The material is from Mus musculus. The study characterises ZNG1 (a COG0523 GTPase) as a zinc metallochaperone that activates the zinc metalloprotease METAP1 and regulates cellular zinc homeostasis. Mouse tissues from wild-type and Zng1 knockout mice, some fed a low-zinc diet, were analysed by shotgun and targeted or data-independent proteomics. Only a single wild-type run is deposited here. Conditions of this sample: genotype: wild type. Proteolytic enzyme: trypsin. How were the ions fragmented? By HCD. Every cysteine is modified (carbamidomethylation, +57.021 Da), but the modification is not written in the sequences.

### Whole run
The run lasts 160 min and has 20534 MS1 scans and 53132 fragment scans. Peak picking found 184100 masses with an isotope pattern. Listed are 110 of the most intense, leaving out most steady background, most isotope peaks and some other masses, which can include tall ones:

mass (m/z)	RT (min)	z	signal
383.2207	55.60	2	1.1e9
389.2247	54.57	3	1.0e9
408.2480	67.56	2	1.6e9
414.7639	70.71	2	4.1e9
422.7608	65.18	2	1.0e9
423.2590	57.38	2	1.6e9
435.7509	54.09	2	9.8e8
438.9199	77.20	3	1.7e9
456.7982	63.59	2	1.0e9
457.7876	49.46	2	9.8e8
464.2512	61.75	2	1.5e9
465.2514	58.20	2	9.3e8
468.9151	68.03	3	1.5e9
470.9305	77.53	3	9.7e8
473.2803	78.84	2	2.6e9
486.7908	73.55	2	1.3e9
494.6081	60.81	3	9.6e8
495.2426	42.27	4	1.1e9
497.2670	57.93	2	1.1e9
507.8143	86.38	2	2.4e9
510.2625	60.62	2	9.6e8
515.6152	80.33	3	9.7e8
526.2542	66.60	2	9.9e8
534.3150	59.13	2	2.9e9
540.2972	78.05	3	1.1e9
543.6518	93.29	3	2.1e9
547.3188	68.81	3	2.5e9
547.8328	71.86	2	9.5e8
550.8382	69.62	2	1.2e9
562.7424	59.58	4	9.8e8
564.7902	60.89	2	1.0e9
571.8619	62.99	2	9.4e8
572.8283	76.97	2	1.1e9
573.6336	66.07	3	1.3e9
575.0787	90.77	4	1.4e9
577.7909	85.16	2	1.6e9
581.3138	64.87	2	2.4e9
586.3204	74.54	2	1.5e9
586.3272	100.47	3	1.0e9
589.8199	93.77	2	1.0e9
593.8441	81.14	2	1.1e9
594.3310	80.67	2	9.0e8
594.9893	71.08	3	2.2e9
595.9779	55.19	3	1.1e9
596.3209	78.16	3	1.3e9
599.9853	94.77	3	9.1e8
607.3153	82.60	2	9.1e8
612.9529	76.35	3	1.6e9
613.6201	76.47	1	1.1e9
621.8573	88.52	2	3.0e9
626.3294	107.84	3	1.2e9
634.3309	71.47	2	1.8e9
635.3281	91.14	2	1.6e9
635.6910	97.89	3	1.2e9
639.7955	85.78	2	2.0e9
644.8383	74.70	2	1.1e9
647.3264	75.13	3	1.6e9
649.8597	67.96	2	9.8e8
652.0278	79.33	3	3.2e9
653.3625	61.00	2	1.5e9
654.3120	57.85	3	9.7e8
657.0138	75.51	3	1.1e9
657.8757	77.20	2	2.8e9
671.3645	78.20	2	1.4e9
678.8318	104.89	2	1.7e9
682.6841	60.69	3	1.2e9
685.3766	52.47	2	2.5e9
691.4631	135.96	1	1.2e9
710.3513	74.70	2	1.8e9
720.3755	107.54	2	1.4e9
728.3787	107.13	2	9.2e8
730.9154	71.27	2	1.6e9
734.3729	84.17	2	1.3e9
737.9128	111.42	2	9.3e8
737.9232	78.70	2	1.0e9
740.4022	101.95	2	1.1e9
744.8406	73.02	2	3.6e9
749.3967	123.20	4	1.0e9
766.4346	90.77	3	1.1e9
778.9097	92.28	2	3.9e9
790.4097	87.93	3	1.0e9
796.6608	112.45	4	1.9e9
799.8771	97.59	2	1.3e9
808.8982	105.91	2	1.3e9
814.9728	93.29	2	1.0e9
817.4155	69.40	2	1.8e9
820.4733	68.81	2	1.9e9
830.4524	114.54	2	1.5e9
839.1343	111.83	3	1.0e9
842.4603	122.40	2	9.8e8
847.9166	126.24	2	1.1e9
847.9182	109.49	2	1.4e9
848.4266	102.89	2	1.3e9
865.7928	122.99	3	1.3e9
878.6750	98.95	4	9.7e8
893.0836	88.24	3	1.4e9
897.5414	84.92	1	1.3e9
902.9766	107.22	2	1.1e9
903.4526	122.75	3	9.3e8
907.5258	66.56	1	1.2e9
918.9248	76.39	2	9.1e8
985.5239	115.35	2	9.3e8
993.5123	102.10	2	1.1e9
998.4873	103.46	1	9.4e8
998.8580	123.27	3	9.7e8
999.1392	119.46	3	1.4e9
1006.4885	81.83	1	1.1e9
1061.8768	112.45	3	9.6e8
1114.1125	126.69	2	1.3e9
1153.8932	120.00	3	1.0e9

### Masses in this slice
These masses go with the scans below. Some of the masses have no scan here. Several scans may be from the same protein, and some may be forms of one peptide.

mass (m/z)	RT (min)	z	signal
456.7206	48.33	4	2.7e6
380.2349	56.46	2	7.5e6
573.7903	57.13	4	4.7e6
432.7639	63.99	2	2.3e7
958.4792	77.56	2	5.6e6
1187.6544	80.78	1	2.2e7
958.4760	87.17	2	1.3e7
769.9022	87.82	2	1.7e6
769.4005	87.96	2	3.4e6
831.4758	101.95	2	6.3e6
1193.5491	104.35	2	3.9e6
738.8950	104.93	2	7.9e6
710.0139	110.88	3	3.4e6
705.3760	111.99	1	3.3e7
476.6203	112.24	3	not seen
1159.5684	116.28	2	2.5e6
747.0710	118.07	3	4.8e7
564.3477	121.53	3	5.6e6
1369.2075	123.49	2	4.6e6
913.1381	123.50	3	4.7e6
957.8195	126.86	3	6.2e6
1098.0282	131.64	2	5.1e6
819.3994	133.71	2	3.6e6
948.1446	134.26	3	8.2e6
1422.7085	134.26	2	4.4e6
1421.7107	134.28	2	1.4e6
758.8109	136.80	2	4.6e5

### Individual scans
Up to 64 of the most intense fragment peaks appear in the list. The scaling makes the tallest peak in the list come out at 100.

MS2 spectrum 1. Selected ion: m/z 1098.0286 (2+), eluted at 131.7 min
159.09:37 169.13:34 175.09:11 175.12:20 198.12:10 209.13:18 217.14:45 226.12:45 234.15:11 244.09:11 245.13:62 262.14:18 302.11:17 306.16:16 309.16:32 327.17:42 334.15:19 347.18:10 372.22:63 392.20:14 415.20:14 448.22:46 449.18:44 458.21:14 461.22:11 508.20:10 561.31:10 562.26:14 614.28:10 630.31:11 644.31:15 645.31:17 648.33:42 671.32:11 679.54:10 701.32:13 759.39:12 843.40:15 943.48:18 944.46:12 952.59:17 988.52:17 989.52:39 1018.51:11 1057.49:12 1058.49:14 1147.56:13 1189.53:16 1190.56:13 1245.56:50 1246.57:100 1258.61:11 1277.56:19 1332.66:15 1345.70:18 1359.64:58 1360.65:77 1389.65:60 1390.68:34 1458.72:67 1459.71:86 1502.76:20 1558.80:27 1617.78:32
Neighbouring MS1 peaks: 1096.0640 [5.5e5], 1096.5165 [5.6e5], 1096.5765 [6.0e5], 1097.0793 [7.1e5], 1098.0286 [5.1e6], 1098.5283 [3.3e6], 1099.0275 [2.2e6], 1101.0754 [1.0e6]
Rank 1: LMFWDLGGQEELQSLWDK
Match probability: 0.99
Lower-ranked matches: none in contention
From: ADP-ribosylation factor-related protein 1 (Arfrp1, Q8BXL7)
Matched peaks: 262.14 -> y2, 448.22 -> y3, 561.31 -> y4, 648.33 -> y5, 1018.51 -> y8, 1147.56 -> y9, 1332.66 -> y11, 1389.65 -> y12, 1502.76 -> y13, 1617.78 -> y14, 245.13 -> b2, 392.20 -> b3, 1258.61 -> y10-NH3, 217.14 -> a2, 415.20 -> internal WDL, 449.18 -> internal FWD, 159.09 -> imm(W)

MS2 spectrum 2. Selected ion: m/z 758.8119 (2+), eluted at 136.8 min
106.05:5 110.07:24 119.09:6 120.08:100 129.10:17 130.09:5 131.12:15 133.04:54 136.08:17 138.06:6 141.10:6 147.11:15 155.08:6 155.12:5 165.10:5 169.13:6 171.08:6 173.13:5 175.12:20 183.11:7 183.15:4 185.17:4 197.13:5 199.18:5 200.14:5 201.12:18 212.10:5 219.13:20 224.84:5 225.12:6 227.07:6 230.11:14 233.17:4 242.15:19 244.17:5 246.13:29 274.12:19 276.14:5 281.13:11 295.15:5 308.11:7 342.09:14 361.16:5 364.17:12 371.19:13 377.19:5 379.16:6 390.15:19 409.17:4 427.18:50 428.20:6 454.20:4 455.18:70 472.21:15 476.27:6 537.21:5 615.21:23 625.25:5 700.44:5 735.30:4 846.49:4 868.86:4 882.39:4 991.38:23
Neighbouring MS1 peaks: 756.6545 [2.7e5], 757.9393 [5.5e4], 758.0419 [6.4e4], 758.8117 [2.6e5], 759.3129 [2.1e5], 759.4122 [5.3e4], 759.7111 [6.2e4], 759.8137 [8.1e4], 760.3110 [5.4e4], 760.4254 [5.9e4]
Rank 1: (pyro)-QDDLCTQFFCLS
Match probability: 0.99
Lower-ranked matches: none in contention
From: Nucleolar complex protein 4 homolog (Noc4l, Q8BHY2)
Matched peaks: 106.05 -> y1, 219.13 -> y2, 379.16 -> y3, 227.07 -> b2, 342.09 -> b3, 455.18 -> b4, 615.21 -> b5, 991.38 -> b8, 201.12 -> y2-H2O, 361.16 -> y3-H2O, 427.18 -> a4, 377.19 -> internal TQF, 390.15 -> internal CTQ, 537.21 -> internal CTQF, 120.08 -> imm(F), 133.04 -> imm(C(cam))

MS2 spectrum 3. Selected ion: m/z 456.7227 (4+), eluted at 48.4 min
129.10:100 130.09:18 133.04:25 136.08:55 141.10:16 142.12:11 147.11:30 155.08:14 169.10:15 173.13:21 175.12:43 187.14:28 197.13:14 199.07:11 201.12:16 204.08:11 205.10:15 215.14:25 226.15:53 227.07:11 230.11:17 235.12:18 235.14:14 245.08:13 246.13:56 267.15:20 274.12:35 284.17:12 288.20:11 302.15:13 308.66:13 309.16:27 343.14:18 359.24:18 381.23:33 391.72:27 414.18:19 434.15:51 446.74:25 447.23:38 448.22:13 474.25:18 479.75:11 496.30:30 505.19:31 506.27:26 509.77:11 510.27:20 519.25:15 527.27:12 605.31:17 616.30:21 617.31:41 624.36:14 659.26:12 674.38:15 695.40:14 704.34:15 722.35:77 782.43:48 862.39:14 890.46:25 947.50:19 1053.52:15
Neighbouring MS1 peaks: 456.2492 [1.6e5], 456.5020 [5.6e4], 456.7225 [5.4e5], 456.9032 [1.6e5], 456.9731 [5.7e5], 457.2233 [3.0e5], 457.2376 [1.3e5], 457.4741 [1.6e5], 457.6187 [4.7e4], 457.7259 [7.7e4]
Rank 1: CICAPGFAPKPDEPHK
Match probability: 0.99
Lower-ranked matches: none in contention
From: Thrombomodulin (Thbd, P15306)
Matched peaks: 147.11 -> y1, 284.17 -> y2, 381.23 -> y3, 510.27 -> y4, 722.35 -> y6, 947.50 -> y8, 474.25 -> y8^2+, 509.77 -> y9^2+, 274.12 -> b2, 434.15 -> b3, 505.19 -> b4, 659.26 -> b6, 129.10 -> y1-H2O, 130.09 -> y1-NH3, 704.34 -> y6-H2O, 133.04 -> a1, 246.13 -> a2, 302.15 -> internal PGF

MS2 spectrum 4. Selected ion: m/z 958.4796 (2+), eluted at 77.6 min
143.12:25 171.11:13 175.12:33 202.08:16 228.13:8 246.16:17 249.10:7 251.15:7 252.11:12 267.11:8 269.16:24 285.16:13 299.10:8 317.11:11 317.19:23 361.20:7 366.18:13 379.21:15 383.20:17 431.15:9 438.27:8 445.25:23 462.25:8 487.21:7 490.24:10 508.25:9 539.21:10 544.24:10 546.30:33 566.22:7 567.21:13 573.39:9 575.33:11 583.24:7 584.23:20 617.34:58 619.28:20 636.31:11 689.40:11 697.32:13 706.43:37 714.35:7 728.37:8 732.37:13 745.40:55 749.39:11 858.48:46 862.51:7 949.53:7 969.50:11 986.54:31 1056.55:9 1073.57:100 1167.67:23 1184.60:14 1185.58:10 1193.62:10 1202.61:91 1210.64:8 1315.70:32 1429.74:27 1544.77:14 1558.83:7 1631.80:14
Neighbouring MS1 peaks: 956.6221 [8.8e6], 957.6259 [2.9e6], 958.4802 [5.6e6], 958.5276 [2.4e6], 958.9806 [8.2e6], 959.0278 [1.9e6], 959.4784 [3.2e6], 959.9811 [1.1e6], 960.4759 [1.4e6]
Rank 1: GINSN(deam)NLESQLQATQAAR
Match probability: 0.99
Lower-ranked matches: none in contention
From: Importin subunit alpha-1 (Kpna2, P52293)
Matched peaks: 175.12 -> y1, 246.16 -> y2, 317.19 -> y3, 445.25 -> y4, 546.30 -> y5, 617.34 -> y6, 745.40 -> y7, 858.48 -> y8, 986.54 -> y9, 1073.57 -> y10, 1202.61 -> y11, 1315.70 -> y12, 1429.74 -> y13, 1544.77 -> y14, 1631.80 -> y15, 171.11 -> b2, 285.16 -> b3, 487.21 -> b5, 714.35 -> b7, 728.37 -> y7-NH3, 1056.55 -> y10-NH3, 1184.60 -> y11-H2O, 1185.58 -> y11-NH3, 583.24 -> b6-H2O, 584.23 -> b6-NH3, 697.32 -> b7-NH3, 143.12 -> a2, 202.08 -> internal NS, 228.13 -> internal IN, 299.10 -> internal NSN(deam)-H2O, 317.11 -> internal NSN(deam), 431.15 -> internal NSN(deam)N

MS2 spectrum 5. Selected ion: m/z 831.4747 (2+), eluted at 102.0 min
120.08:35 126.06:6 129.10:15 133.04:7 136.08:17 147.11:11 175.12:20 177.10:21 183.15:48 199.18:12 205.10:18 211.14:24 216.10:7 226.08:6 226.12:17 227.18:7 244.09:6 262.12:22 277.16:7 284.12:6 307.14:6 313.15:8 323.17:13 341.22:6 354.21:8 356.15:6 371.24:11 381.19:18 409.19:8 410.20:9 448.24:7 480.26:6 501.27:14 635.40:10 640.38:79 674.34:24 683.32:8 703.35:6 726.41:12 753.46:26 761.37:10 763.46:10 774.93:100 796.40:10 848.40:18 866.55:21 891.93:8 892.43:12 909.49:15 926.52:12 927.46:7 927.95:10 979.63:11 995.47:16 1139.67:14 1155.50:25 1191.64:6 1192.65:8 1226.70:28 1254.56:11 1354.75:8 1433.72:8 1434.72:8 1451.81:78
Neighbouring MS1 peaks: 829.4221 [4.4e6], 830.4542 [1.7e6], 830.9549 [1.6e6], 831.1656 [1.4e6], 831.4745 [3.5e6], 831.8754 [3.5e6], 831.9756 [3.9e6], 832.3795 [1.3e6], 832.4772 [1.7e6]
Rank 1: LPPQSCLLLPATPVR
Match probability: 0.99
Lower-ranked matches: none in contention
From: Small subunit processome component 20 homolog (Utp20, Q5XG71)
Matched peaks: 175.12 -> y1, 371.24 -> y3, 640.38 -> y6, 753.46 -> y7, 866.55 -> y8, 979.63 -> y9, 1139.67 -> y10, 1226.70 -> y11, 1354.75 -> y12, 1451.81 -> y13, 726.41 -> y13^2+, 774.93 -> y14^2+, 211.14 -> b2, 683.32 -> b6, 796.40 -> b7, 909.49 -> b8, 354.21 -> y3-NH3, 183.15 -> a2, 199.18 -> internal LL-CO, 216.10 -> internal QS, 226.12 -> internal PQ, 227.18 -> internal LL, 313.15 -> internal PQS, 323.17 -> internal PPQ, 410.20 -> internal PPQS, 133.04 -> imm(C(cam))
Apparently also in the isolation window: GFGFVCFSSPEEATK/2 at m/z 831.88, with 147.11 -> y1, 205.10 -> b2, 262.12 -> b3, 409.19 -> b4, 448.24 -> y4, 674.34 -> y6, 761.37 -> y7, 848.40 -> y8, 995.47 -> y9, 1155.50 -> y10, 1254.56 -> y11

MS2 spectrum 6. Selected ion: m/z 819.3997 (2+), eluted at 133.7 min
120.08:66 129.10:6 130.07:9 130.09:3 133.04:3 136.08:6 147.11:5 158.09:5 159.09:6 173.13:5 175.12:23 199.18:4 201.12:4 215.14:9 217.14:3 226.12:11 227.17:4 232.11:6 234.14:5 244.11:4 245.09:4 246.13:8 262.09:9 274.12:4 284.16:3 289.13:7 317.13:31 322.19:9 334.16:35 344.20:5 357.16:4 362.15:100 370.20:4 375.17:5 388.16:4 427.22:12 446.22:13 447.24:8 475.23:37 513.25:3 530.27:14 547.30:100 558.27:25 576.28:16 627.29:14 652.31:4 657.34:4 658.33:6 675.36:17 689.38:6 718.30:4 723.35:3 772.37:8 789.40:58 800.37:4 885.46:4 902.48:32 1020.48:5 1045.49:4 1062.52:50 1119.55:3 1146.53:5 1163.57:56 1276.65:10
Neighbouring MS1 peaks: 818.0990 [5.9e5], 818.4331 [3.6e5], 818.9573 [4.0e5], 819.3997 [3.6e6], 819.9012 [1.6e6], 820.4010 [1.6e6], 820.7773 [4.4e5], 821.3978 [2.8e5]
Rank 1: unassigned

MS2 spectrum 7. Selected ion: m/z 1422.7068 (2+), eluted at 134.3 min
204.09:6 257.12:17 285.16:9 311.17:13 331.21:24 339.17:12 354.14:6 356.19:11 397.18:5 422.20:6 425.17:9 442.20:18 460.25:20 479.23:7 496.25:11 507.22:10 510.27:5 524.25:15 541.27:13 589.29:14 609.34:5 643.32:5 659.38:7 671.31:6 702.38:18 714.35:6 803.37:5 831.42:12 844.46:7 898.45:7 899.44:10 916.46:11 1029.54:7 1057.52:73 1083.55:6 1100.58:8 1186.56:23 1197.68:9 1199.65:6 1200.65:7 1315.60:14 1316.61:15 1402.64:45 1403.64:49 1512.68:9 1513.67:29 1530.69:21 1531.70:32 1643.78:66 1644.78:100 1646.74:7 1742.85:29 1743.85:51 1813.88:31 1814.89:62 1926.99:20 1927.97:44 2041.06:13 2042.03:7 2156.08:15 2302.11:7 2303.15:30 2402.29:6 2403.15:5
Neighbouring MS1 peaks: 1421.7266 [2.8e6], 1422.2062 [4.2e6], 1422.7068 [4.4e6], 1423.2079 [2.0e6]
Rank 1: GQANAVFDILAVLQSEEPEEIEEGVR with an M+2 precursor
Match probability: 0.60
Lower-ranked matches: GQANAVFDILAVLQ(deam)SEEPEEIEEGVR with an M+1 precursor, 0.35
The extra dalton could be deamidation or an isotope peak.
From: Nucleolar complex protein 4 homolog (Noc4l, Q8BHY2)
Matched peaks, taking the likeliest candidate: 331.21 -> y3, 460.25 -> y4, 589.29 -> y5, 702.38 -> y6, 831.42 -> y7, 1057.52 -> y9, 1186.56 -> y10, 1315.60 -> y11, 1402.64 -> y12, 1530.69 -> y13, 1643.78 -> y14, 1742.85 -> y15, 1813.88 -> y16, 257.12 -> b3, 442.20 -> b5, 541.27 -> b6, 803.37 -> b8, 916.46 -> b9, 1029.54 -> b10, 1100.58 -> b11, 1199.65 -> b12, 1512.68 -> y13-H2O, 1513.67 -> y13-NH3, 354.14 -> b4-NH3, 425.17 -> b5-NH3, 524.25 -> b6-NH3, 671.31 -> b7-NH3, 898.45 -> b9-H2O, 899.44 -> b9-NH3, 1083.55 -> b11-NH3, 285.16 -> internal NAV, 356.19 -> internal ANAV, 1200.65 -> b12 isotope, 1316.61 -> y11 isotope, 1403.64 -> y12 isotope, 1531.70 -> y13 isotope, 1644.78 -> y14 isotope, 1743.85 -> y15 isotope, 1814.89 -> y16 isotope

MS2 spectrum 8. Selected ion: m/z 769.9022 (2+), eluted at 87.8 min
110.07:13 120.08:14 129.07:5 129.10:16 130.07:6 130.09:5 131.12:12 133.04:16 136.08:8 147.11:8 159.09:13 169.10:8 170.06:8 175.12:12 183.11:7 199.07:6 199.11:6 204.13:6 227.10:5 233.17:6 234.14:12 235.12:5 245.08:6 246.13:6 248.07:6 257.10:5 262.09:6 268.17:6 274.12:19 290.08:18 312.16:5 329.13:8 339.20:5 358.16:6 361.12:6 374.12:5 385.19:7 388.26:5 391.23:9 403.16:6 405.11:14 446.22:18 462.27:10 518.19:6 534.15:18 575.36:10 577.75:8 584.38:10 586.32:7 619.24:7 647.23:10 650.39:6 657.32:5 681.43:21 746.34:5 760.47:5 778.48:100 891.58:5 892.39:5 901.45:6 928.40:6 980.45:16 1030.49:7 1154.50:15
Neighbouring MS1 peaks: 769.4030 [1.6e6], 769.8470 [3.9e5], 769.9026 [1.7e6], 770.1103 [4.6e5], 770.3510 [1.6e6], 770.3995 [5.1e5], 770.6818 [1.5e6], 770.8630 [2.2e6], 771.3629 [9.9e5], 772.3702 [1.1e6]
Rank 1: ICEDEIPPPVALGK with an M+1 precursor
Match probability: 0.99
Lower-ranked matches: none in contention
From: Coiled-coil and C2 domain-containing protein 1B (Cc2d1b, Q8BRN9)
Matched peaks: 147.11 -> y1, 204.13 -> y2, 388.26 -> y4, 584.38 -> y6, 681.43 -> y7, 778.48 -> y8, 274.12 -> b2, 403.16 -> b3, 518.19 -> b4, 647.23 -> b5, 129.10 -> y1-H2O, 130.09 -> y1-NH3, 246.13 -> a2, 619.24 -> a5, 268.17 -> internal PVA, 358.16 -> internal DEI, 374.12 -> internal EDE, 391.23 -> internal PPPV, 405.11 -> internal CED, 462.27 -> internal PPPVA, 534.15 -> internal CEDE, 575.36 -> internal PPPVAL, 133.04 -> imm(C(cam))

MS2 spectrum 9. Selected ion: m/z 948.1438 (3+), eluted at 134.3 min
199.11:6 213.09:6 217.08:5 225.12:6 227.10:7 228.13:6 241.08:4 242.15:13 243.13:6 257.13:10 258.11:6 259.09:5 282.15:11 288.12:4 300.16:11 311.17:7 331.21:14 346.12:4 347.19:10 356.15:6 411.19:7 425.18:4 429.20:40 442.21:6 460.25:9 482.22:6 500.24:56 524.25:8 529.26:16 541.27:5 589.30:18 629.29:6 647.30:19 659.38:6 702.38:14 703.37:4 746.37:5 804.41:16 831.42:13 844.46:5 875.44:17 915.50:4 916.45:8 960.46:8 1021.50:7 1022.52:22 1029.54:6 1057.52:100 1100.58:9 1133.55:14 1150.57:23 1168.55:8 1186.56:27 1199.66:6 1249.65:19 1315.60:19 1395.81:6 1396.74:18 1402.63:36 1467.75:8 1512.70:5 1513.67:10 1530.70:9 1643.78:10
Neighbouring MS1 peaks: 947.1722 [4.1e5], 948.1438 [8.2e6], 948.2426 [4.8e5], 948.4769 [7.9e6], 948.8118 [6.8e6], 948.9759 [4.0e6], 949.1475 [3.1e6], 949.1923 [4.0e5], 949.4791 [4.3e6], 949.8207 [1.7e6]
Rank 1: GQANAVFDILAVLQSEEPEEIEEGVR
Match probability: 0.99
Lower-ranked matches: none in contention
From: Nucleolar complex protein 4 homolog (Noc4l, Q8BHY2)
Matched peaks: 331.21 -> y3, 460.25 -> y4, 589.30 -> y5, 702.38 -> y6, 831.42 -> y7, 960.46 -> y8, 1057.52 -> y9, 529.26 -> y9^2+, 1186.56 -> y10, 1315.60 -> y11, 1402.63 -> y12, 1530.70 -> y13, 1643.78 -> y14, 257.13 -> b3, 442.21 -> b5, 541.27 -> b6, 916.45 -> b9, 1029.54 -> b10, 1100.58 -> b11, 1199.66 -> b12, 1168.55 -> y10-H2O, 1512.70 -> y13-H2O, 1513.67 -> y13-NH3, 425.18 -> b5-NH3, 524.25 -> b6-NH3, 199.11 -> internal EP-CO, 217.08 -> internal SE, 225.12 -> internal EI-H2O, 227.10 -> internal EP, 241.08 -> internal EE-H2O, 242.15 -> internal LQ, 243.13 -> internal EI, 259.09 -> internal EE, 346.12 -> internal SEE, 356.15 -> internal EEP, 429.20 -> internal IEEG

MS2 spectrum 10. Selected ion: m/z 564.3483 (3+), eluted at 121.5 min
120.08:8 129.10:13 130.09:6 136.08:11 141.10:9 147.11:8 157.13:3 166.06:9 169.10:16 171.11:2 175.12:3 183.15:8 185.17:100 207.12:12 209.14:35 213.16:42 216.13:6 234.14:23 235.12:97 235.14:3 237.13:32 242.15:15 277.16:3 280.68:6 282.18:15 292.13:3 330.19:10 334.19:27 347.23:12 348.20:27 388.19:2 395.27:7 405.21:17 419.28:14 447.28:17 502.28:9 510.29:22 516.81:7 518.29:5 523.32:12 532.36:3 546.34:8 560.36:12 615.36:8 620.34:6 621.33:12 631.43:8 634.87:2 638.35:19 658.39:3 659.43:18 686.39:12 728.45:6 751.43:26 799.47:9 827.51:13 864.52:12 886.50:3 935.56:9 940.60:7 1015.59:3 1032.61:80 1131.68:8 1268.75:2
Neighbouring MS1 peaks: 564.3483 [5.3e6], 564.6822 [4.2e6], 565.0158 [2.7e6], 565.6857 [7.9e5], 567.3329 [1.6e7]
Rank 1: LVLPHVPAILQYLSK
Match probability: 0.99
Lower-ranked matches: none in contention
From: Small subunit processome component 20 homolog (Utp20, Q5XG71)
Matched peaks: 147.11 -> y1, 234.14 -> y2, 347.23 -> y3, 510.29 -> y4, 638.35 -> y5, 751.43 -> y6, 864.52 -> y7, 935.56 -> y8, 1032.61 -> y9, 516.81 -> y9^2+, 1131.68 -> y10, 634.87 -> y11^2+, 213.16 -> b2, 560.36 -> b5, 280.68 -> b5^2+, 659.43 -> b6, 827.51 -> b8, 940.60 -> b9, 129.10 -> y1-H2O, 130.09 -> y1-NH3, 216.13 -> y2-H2O, 620.34 -> y5-H2O, 621.33 -> y5-NH3, 1015.59 -> y9-NH3, 185.17 -> a2, 532.36 -> a5, 631.43 -> a6, 141.10 -> internal PA-CO, 169.10 -> internal PA, 207.12 -> internal PH-CO, 209.14 -> internal HV-CO, 235.12 -> internal PH, 237.13 -> internal HV, 242.15 -> internal LQ, 277.16 -> internal YL, 282.18 -> internal PAI, 292.13 -> internal QY, 334.19 -> internal PHV, 348.20 -> internal LPH, 395.27 -> internal PAIL, 405.21 -> internal LQY, 502.28 -> internal PHVPA, 518.29 -> internal ILQY, 523.32 -> internal PAILQ, 615.36 -> internal PHVPAI, 686.39 -> internal PAILQY, 136.08 -> imm(Y)

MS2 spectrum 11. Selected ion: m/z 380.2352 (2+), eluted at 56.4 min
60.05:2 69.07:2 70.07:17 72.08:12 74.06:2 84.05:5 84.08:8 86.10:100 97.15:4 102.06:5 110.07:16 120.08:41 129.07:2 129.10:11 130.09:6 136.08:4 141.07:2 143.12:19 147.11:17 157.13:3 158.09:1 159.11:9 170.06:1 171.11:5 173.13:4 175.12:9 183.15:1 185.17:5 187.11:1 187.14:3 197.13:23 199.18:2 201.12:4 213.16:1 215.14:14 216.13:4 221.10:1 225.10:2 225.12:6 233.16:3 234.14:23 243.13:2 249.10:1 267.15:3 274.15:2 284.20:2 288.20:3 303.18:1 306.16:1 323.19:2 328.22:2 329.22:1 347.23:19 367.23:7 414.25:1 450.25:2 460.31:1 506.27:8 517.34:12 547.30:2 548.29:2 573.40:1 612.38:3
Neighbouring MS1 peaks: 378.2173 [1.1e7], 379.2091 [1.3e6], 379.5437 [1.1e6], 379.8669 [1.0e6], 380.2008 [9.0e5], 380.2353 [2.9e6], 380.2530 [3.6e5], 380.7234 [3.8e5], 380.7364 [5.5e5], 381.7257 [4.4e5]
Rank 1: ELGILSK
Match probability: 0.98
Lower-ranked matches: none in contention
From: Small subunit processome component 20 homolog (Utp20, Q5XG71)
Matched peaks: 147.11 -> y1, 234.14 -> y2, 347.23 -> y3, 460.31 -> y4, 517.34 -> y5, 243.13 -> b2, 129.10 -> y1-H2O, 130.09 -> y1-NH3, 216.13 -> y2-H2O, 329.22 -> y3-H2O, 225.12 -> b2-H2O, 102.06 -> a1, 215.14 -> a2, 143.12 -> internal LG-CO, 171.11 -> internal LG, 173.13 -> internal LS-CO, 201.12 -> internal LS, 284.20 -> internal LGI, 60.05 -> imm(S), 84.05 -> imm(E-H2O), 84.08 -> imm(K-NH3), 86.10 -> imm(L/I)

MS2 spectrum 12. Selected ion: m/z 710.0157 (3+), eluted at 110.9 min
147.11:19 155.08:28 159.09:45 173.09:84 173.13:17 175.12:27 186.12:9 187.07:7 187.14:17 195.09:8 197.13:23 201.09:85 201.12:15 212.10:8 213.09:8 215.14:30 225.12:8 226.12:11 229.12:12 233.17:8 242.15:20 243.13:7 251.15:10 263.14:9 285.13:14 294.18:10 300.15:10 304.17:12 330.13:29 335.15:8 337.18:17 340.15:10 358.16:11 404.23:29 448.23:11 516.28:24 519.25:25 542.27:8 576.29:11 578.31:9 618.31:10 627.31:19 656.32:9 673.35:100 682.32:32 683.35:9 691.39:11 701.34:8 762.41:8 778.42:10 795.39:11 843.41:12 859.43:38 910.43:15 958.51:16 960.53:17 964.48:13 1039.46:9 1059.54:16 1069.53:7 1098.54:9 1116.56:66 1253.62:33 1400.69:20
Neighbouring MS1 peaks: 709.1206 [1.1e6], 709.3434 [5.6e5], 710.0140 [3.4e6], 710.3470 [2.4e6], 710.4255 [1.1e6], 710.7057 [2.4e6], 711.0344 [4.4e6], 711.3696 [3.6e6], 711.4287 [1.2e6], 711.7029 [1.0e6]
Rank 1: AEEIDAVFHGTVWPQICR
Match probability: 0.99
Lower-ranked matches: none in contention
From: Small subunit processome component 20 homolog (Utp20, Q5XG71)
Matched peaks: 175.12 -> y1, 335.15 -> y2, 448.23 -> y3, 576.29 -> y4, 673.35 -> y5, 337.18 -> y5^2+, 859.43 -> y6, 1059.54 -> y8, 1116.56 -> y9, 1253.62 -> y10, 627.31 -> y10^2+, 1400.69 -> y11, 843.41 -> y14^2+, 964.48 -> y16^2+, 201.09 -> b2, 330.13 -> b3, 656.32 -> y5-NH3, 618.31 -> y10-H2O^2+, 173.09 -> a2, 173.13 -> internal TV-CO, 187.07 -> internal DA, 195.09 -> internal HG, 201.12 -> internal TV, 215.14 -> internal EI-CO, 225.12 -> internal EI-H2O, 226.12 -> internal PQ, 229.12 -> internal ID, 242.15 -> internal QI, 243.13 -> internal EI, 285.13 -> internal FH, 300.15 -> internal IDA, 340.15 -> internal EID-H2O, 358.16 -> internal EID, 159.09 -> imm(W)

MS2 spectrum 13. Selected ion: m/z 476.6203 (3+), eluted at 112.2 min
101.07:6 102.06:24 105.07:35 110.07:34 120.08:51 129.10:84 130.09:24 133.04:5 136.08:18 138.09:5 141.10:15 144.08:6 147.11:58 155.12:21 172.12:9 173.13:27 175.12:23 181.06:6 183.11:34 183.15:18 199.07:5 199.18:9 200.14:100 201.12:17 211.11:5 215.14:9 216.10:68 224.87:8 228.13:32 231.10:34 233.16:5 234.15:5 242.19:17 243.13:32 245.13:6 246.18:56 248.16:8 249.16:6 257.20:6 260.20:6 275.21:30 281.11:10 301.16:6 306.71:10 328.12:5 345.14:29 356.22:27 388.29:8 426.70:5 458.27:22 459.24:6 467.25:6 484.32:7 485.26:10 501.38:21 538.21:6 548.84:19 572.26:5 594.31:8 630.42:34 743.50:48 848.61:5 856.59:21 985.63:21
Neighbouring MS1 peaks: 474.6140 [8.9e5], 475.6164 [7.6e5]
Rank 1: NLSQEIIELLKK
Match probability: 0.99
Lower-ranked matches: none in contention
From: Small subunit processome component 20 homolog (Utp20, Q5XG71)
Matched peaks: 147.11 -> y1, 275.21 -> y2, 388.29 -> y3, 501.38 -> y4, 630.42 -> y5, 743.50 -> y6, 856.59 -> y7, 985.63 -> y8, 228.13 -> b2, 572.26 -> b5, 129.10 -> y1-H2O, 130.09 -> y1-NH3, 257.20 -> y2-H2O, 306.71 -> y5-H2O^2+, 484.32 -> y8-H2O^2+, 548.84 -> y9-NH3^2+, 211.11 -> b2-NH3, 200.14 -> a2, 345.14 -> internal SQE, 356.22 -> internal EII, 485.26 -> internal EIIE, 101.07 -> imm(Q), 102.06 -> imm(E)

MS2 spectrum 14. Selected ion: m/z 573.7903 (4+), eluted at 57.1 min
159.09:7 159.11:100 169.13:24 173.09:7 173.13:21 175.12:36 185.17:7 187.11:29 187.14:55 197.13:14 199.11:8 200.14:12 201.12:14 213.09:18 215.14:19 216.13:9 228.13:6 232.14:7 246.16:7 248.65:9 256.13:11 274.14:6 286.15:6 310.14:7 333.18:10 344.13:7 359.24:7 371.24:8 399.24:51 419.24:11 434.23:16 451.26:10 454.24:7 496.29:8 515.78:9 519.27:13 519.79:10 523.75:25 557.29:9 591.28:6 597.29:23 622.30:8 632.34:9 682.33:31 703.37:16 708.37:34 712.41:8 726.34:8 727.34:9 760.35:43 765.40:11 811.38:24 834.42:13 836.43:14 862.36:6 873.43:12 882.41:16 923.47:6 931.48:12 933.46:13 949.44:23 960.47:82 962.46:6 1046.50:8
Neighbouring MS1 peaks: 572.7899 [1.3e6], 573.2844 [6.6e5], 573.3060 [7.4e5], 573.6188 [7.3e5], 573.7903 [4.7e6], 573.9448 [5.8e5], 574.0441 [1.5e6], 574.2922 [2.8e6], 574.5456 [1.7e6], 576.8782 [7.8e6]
Rank 1: TLPVQEKDTVEESAGPHLEGR
Match probability: 0.90
Lower-ranked matches: none in contention
From: NADH dehydrogenase (Ubiquinone) flavoprotein 3 (Ndufv3, Q91WP8)
Matched peaks: 175.12 -> y1, 232.14 -> y2, 708.37 -> y6, 765.40 -> y7, 836.43 -> y8, 923.47 -> y9, 591.28 -> y11^2+, 215.14 -> b2, 682.33 -> y13-H2O^2+, 197.13 -> b2-H2O, 187.14 -> a2

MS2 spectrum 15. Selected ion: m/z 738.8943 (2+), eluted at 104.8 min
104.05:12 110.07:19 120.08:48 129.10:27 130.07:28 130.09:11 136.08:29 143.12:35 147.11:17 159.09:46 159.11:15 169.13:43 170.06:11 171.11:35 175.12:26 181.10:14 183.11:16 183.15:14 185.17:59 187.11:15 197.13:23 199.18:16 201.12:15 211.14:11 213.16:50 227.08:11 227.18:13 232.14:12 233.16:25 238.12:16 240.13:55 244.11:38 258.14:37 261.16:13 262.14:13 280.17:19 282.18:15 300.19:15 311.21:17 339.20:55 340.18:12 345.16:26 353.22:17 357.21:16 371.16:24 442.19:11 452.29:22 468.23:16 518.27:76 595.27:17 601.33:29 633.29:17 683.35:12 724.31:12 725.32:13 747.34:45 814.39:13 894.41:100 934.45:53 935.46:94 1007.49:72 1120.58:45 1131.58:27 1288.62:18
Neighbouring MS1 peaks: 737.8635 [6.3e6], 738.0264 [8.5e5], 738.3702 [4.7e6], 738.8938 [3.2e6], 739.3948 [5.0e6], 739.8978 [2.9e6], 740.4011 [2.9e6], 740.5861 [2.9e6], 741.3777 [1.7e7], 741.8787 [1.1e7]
Rank 1: GLSVLLFNDGTQGR
Match probability: 0.99
Lower-ranked matches: none in contention
From: Phosphoacetylglucosamine mutase (Pgm3, Q9CYR6)
Matched peaks: 175.12 -> y1, 232.14 -> y2, 518.27 -> y5, 633.29 -> y6, 747.34 -> y7, 894.41 -> y8, 1007.49 -> y9, 1120.58 -> y10, 171.11 -> b2, 258.14 -> b3, 357.21 -> b4, 240.13 -> b3-H2O, 339.20 -> b4-H2O, 452.29 -> b5-H2O, 143.12 -> a2, 159.11 -> internal SV-CO, 183.11 -> internal LS-H2O, 185.17 -> internal VL-CO, 187.11 -> internal SV, 199.18 -> internal LL-CO, 201.12 -> internal LS, 213.16 -> internal VL, 227.18 -> internal LL, 233.16 -> internal LF-CO, 261.16 -> internal LF, 282.18 -> internal LSV-H2O, 300.19 -> internal LSV, 120.08 -> imm(F)
Apparently also in the isolation window: WGTPVPLEGFEDK/2 at m/z 737.86, with 147.11 -> y1, 244.11 -> b2, 262.14 -> y2, 345.16 -> b3, 595.27 -> y5, 724.31 -> y6, 934.45 -> y8

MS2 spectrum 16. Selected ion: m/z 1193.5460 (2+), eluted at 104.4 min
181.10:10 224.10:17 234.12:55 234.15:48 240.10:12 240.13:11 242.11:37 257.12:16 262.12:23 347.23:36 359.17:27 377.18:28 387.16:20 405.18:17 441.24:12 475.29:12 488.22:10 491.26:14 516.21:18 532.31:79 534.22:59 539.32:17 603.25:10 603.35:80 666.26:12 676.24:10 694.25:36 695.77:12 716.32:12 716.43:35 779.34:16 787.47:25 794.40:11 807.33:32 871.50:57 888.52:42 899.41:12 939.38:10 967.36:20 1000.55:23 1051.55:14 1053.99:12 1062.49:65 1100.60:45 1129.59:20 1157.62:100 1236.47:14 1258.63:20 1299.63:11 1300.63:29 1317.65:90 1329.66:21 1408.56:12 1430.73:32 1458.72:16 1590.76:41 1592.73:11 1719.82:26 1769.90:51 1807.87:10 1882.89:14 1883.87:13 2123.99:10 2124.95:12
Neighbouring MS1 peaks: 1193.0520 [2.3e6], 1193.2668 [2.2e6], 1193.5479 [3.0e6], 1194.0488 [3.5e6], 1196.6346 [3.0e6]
Rank 1: NFPGSYECICGPDTALAGQISK with an M+1 precursor
Match probability: 0.99
Lower-ranked matches: none in contention
From: Thrombomodulin (Thbd, P15306)
Matched peaks: 234.15 -> y2, 347.23 -> y3, 475.29 -> y4, 532.31 -> y5, 603.35 -> y6, 716.43 -> y7, 787.47 -> y8, 888.52 -> y9, 1100.60 -> y11, 1157.62 -> y12, 1317.65 -> y13, 1430.73 -> y14, 1590.76 -> y15, 1719.82 -> y16, 2123.99 -> y20, 1062.49 -> y20^2+, 262.12 -> b2, 359.17 -> b3, 1299.63 -> y13-H2O, 1300.63 -> y13-NH3, 1053.99 -> y20-NH3^2+, 234.12 -> a2, 224.10 -> internal PGS-H2O, 242.11 -> internal PGS, 257.12 -> internal AGQ, 405.18 -> internal PGSY, 534.22 -> internal PGSYE, 694.25 -> internal PGSYEC

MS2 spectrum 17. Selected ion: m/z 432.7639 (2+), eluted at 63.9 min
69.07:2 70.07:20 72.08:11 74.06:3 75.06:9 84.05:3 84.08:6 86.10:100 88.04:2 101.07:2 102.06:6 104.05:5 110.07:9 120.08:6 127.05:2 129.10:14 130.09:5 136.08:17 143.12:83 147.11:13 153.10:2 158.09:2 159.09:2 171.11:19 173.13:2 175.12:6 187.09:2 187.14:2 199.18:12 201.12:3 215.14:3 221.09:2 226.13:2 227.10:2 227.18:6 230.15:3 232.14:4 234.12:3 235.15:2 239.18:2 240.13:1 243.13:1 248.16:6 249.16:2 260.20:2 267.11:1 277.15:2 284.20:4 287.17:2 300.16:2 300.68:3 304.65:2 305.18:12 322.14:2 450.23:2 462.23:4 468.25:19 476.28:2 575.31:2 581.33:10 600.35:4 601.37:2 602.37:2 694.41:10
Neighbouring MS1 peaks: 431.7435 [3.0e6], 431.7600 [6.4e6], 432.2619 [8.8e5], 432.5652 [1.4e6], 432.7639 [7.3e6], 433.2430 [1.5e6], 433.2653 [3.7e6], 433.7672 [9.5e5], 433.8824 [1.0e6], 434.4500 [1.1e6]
Rank 1: GILLYGTK
Match probability: 0.99
Lower-ranked matches: none in contention
From: Very long-chain specific acyl-CoA dehydrogenase, mitochondrial (Acadvl, P50544)
Matched peaks: 147.11 -> y1, 248.16 -> y2, 305.18 -> y3, 468.25 -> y4, 581.33 -> y5, 694.41 -> y6, 171.11 -> b2, 284.20 -> b3, 129.10 -> y1-H2O, 130.09 -> y1-NH3, 230.15 -> y2-H2O, 287.17 -> y3-H2O, 450.23 -> y4-H2O, 153.10 -> b2-H2O, 143.12 -> a2, 199.18 -> internal IL-CO, 221.09 -> internal YG, 227.18 -> internal IL, 249.16 -> internal LY-CO, 277.15 -> internal LY, 322.14 -> internal YGT, 74.06 -> imm(T), 84.08 -> imm(K-NH3), 86.10 -> imm(L/I), 136.08 -> imm(Y)

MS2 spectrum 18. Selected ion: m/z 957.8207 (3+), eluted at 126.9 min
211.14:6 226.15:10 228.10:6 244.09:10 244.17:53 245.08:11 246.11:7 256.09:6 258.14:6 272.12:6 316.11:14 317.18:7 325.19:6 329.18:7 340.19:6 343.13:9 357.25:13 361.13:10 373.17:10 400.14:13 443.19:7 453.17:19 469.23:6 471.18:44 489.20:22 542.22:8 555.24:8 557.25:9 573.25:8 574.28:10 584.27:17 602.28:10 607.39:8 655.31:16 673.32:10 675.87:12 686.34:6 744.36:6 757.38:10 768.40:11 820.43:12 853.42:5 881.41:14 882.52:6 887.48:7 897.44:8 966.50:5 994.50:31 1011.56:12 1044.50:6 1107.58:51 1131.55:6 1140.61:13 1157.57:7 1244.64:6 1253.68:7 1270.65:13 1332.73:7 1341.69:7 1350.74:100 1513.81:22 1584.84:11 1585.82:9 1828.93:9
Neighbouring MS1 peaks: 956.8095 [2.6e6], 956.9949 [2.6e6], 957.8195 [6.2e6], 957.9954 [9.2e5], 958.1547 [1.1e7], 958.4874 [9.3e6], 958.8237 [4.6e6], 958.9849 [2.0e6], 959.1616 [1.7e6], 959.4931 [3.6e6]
Rank 1: SGTDGAIALTGVDEAYPLEEFQHLLPK
Match probability: 0.99
Lower-ranked matches: none in contention
From: Xaa-Pro aminopeptidase 3 (Xpnpep3, B7ZMP1)
Matched peaks: 244.17 -> y2, 357.25 -> y3, 607.39 -> y5, 882.52 -> y7, 1011.56 -> y8, 1140.61 -> y9, 1253.68 -> y10, 1350.74 -> y11, 675.87 -> y11^2+, 1513.81 -> y12, 1584.84 -> y13, 1828.93 -> y15, 246.11 -> b3, 361.13 -> b4, 489.20 -> b6, 602.28 -> b7, 673.32 -> b8, 226.15 -> y2-H2O, 1332.73 -> y11-H2O, 228.10 -> b3-H2O, 343.13 -> b4-H2O, 400.14 -> b5-H2O, 471.18 -> b6-H2O, 584.27 -> b7-H2O, 655.31 -> b8-H2O, 768.40 -> b9-H2O, 574.28 -> a7, 211.14 -> internal PL, 244.09 -> internal DGA, 245.08 -> internal DE, 258.14 -> internal TGV, 272.12 -> internal GVD, 316.11 -> internal DEA, 340.19 -> internal PLE, 373.17 -> internal TGVD, 469.23 -> internal PLEE, 744.36 -> internal PLEEFQ

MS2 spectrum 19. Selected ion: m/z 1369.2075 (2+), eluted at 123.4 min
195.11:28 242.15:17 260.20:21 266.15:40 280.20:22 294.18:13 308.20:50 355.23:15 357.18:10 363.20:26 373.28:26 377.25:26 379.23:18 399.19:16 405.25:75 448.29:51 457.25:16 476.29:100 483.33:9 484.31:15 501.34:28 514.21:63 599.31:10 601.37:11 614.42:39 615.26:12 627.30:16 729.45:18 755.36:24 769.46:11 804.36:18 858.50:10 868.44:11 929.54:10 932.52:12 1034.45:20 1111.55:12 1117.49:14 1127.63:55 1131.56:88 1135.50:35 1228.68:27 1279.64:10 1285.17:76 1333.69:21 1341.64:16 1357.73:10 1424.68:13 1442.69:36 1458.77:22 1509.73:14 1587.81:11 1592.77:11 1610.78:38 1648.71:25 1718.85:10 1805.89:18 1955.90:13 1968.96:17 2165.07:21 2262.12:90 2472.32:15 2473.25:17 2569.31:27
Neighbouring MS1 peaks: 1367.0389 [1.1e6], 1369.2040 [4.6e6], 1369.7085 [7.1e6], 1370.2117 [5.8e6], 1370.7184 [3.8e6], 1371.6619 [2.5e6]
Rank 1: APPPLPPVYSMETETPTAEDIQLLK
Match probability: 0.99
Lower-ranked matches: none in contention
From: Serine/threonine-protein phosphatase 2A 56 kDa regulatory subunit (Ppp2r5d, Q7TNL5)
Matched peaks: 260.20 -> y2, 373.28 -> y3, 501.34 -> y4, 614.42 -> y5, 729.45 -> y6, 858.50 -> y7, 929.54 -> y8, 1127.63 -> y10, 1228.68 -> y11, 1357.73 -> y12, 1458.77 -> y13, 1587.81 -> y14, 1718.85 -> y15, 1805.89 -> y16, 1968.96 -> y17, 2165.07 -> y19, 2262.12 -> y20, 1131.56 -> y20^2+, 2569.31 -> y23, 1285.17 -> y23^2+, 1333.69 -> y24^2+, 266.15 -> b3, 363.20 -> b4, 476.29 -> b5, 769.46 -> b8, 932.52 -> b9, 1279.64 -> b12, 1509.73 -> b14, 1610.78 -> b15, 483.33 -> y4-H2O, 484.31 -> y4-NH3, 1592.77 -> b15-H2O, 448.29 -> a5, 195.11 -> internal PP, 242.15 -> internal IQ, 294.18 -> internal PPV, 308.20 -> internal PPL, 355.23 -> internal IQL, 357.18 -> internal DIQ, 399.19 -> internal PTAE, 405.25 -> internal PPPL, 457.25 -> internal PPVY, 514.21 -> internal PTAED, 601.37 -> internal PPLPPV, 627.30 -> internal PTAEDI

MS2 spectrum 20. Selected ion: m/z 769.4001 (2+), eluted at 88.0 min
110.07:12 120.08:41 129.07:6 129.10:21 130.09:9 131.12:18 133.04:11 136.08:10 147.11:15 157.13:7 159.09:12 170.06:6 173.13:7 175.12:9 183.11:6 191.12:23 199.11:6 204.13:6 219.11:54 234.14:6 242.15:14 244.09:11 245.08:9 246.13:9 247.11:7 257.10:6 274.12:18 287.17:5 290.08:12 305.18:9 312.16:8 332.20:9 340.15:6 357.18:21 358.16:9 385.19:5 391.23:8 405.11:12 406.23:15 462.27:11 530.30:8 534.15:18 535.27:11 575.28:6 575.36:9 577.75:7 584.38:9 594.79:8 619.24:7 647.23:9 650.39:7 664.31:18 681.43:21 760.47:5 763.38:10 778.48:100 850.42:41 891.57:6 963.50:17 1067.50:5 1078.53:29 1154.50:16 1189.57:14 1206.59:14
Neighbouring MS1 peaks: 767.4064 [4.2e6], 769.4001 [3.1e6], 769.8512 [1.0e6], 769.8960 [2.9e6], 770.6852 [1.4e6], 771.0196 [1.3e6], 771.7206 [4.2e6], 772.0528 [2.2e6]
Rank 1: ICEDEIPPPVALGK
Match probability: 0.99
Lower-ranked matches: none in contention
From: Coiled-coil and C2 domain-containing protein 1B (Cc2d1b, Q8BRN9)
Matched peaks: 147.11 -> y1, 204.13 -> y2, 584.38 -> y6, 681.43 -> y7, 778.48 -> y8, 891.57 -> y9, 274.12 -> b2, 129.10 -> y1-H2O, 130.09 -> y1-NH3, 246.13 -> a2, 242.15 -> internal ALG, 340.15 -> internal DEI-H2O, 358.16 -> internal DEI, 391.23 -> internal PPPV, 405.11 -> internal CED, 462.27 -> internal PPPVA, 534.15 -> internal CEDE, 575.36 -> internal PPPVAL, 133.04 -> imm(C(cam))

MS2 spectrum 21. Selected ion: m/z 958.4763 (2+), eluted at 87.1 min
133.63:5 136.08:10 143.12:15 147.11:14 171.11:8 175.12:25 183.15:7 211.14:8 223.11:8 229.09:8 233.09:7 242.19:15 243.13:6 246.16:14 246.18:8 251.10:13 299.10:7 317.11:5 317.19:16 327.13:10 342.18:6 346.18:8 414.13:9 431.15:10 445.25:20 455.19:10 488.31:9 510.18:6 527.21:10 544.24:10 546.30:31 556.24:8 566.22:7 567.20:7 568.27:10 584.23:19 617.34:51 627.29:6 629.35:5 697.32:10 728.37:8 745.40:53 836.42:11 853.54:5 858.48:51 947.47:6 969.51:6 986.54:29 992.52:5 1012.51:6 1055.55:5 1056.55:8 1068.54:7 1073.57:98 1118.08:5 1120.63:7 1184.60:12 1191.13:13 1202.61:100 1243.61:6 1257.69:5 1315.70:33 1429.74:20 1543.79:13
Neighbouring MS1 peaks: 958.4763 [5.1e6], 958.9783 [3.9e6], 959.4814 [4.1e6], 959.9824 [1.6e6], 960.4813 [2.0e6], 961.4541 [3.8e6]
The same precursor as scan 4, but 10 min later. A modification may sit on another residue here, which would move the fragments between the two sites. Shared peaks include that scan's y6, y7, y8, y9, y10, y11, y12 and y13.
Rank 1: GIN(deam)SNNLESQLQATQAAR
Match probability: 0.90
Lower-ranked matches: none in contention
From: Importin subunit alpha-1 (Kpna2, P52293)
Matched peaks: 175.12 -> y1, 246.16 -> y2, 317.19 -> y3, 445.25 -> y4, 546.30 -> y5, 617.34 -> y6, 745.40 -> y7, 858.48 -> y8, 986.54 -> y9, 1073.57 -> y10, 1202.61 -> y11, 1315.70 -> y12, 1429.74 -> y13, 1543.79 -> y14, 171.11 -> b2, 728.37 -> y7-NH3, 969.51 -> y9-NH3, 1055.55 -> y10-H2O, 1056.55 -> y10-NH3, 1184.60 -> y11-H2O, 584.23 -> b6-NH3, 697.32 -> b7-NH3, 143.12 -> a2, 229.09 -> internal NN, 243.13 -> internal LE, 299.10 -> internal N(deam)SN-H2O, 317.11 -> internal N(deam)SN, 342.18 -> internal NNL, 431.15 -> internal N(deam)SNN

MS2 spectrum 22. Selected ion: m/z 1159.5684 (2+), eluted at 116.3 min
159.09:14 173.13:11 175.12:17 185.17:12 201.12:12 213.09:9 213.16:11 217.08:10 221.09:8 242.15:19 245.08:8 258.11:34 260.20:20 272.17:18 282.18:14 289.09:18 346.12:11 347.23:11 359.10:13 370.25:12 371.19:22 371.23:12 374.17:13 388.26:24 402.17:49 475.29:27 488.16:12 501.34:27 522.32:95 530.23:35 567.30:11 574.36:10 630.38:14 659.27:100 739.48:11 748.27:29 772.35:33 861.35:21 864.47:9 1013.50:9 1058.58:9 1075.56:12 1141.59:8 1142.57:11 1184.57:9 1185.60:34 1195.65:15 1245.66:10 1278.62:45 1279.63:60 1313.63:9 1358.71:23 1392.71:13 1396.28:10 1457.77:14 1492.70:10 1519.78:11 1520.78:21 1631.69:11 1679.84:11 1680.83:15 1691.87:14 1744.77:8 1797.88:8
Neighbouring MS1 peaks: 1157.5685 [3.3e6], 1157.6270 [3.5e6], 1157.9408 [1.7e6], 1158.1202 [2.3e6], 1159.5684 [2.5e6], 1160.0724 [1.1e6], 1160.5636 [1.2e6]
Rank 1: CQ(-nh3)SFNQLVYHQNEIVQSLK
Match probability: 0.70
Lower-ranked matches: anything else, 0.30
From: Small subunit processome component 20 homolog (Utp20, Q5XG71), if the peptide is right
Matched peaks: 260.20 -> y2, 347.23 -> y3, 475.29 -> y4, 574.36 -> y5, 1058.58 -> y9, 1195.65 -> y10, 1358.71 -> y11, 1457.77 -> y12, 359.10 -> b3, 748.27 -> b6, 861.35 -> b7, 1631.69 -> b13, 1744.77 -> b14, 488.16 -> b4-H2O

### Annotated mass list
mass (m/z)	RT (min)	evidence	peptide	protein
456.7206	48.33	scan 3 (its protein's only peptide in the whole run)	CICAPGFAPKPDEPHK	Thbd (rests on one peptide)
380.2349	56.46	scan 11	ELGILSK	Utp20
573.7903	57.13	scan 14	TLPVQEKDTVEESAGPHLEGR	Ndufv3
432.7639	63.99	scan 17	GILLYGTK	Acadvl
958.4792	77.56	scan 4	GINSN(deam)NLESQLQATQAAR	Kpna2
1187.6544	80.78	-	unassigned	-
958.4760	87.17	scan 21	GIN(deam)SNNLESQLQATQAAR	Kpna2
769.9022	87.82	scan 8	ICEDEIPPPVALGK with an M+1 precursor	Cc2d1b
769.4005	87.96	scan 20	ICEDEIPPPVALGK	Cc2d1b
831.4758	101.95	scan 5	LPPQSCLLLPATPVR	Utp20
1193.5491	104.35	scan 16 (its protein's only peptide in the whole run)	NFPGSYECICGPDTALAGQISK with an M+1 precursor	Thbd (rests on one peptide)
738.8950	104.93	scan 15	GLSVLLFNDGTQGR	Pgm3
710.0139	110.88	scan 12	AEEIDAVFHGTVWPQICR	Utp20
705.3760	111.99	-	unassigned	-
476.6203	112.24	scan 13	NLSQEIIELLKK	Utp20
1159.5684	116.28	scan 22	CQ(-nh3)SFNQLVYHQNEIVQSLK (uncertain)	Utp20, if the peptide is right
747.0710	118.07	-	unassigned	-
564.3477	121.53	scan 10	LVLPHVPAILQYLSK	Utp20
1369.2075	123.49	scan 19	APPPLPPVYSMETETPTAEDIQLLK	Ppp2r5d
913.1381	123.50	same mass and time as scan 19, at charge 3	APPPLPPVYSMETETPTAEDIQLLK	Ppp2r5d
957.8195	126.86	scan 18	SGTDGAIALTGVDEAYPLEEFQHLLPK	Xpnpep3
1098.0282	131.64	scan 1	LMFWDLGGQEELQSLWDK	Arfrp1
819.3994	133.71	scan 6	unassigned	-
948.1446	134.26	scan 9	GQANAVFDILAVLQSEEPEEIEEGVR	Noc4l
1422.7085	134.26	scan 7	GQANAVFDILAVLQSEEPEEIEEGVR with an M+2 precursor (uncertain)	Noc4l
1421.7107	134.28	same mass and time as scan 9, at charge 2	GQANAVFDILAVLQSEEPEEIEEGVR	Noc4l
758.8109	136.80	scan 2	(pyro)-QDDLCTQFFCLS	Noc4l

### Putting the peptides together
- Scans 2, 7 and 9: 2 peptides of Nucleolar complex protein 4 homolog (Noc4l, Q8BHY2). These scans cover residues 26-51 and 505-516 of its 516 residues.
- Scans 3 and 16: 2 peptides of Thrombomodulin (Thbd, P15306). These scans cover residues 387-402 and 456-477 of its 577 residues.
- Scans 5, 10, 11, 12 and 13: 5 peptides of Small subunit processome component 20 homolog (Utp20, Q5XG71). These scans cover residues 1174-1191, 1298-1312, 1332-1338, 2053-2067 and 2694-2705 of its 2788 residues. Scan 22 may belong here too.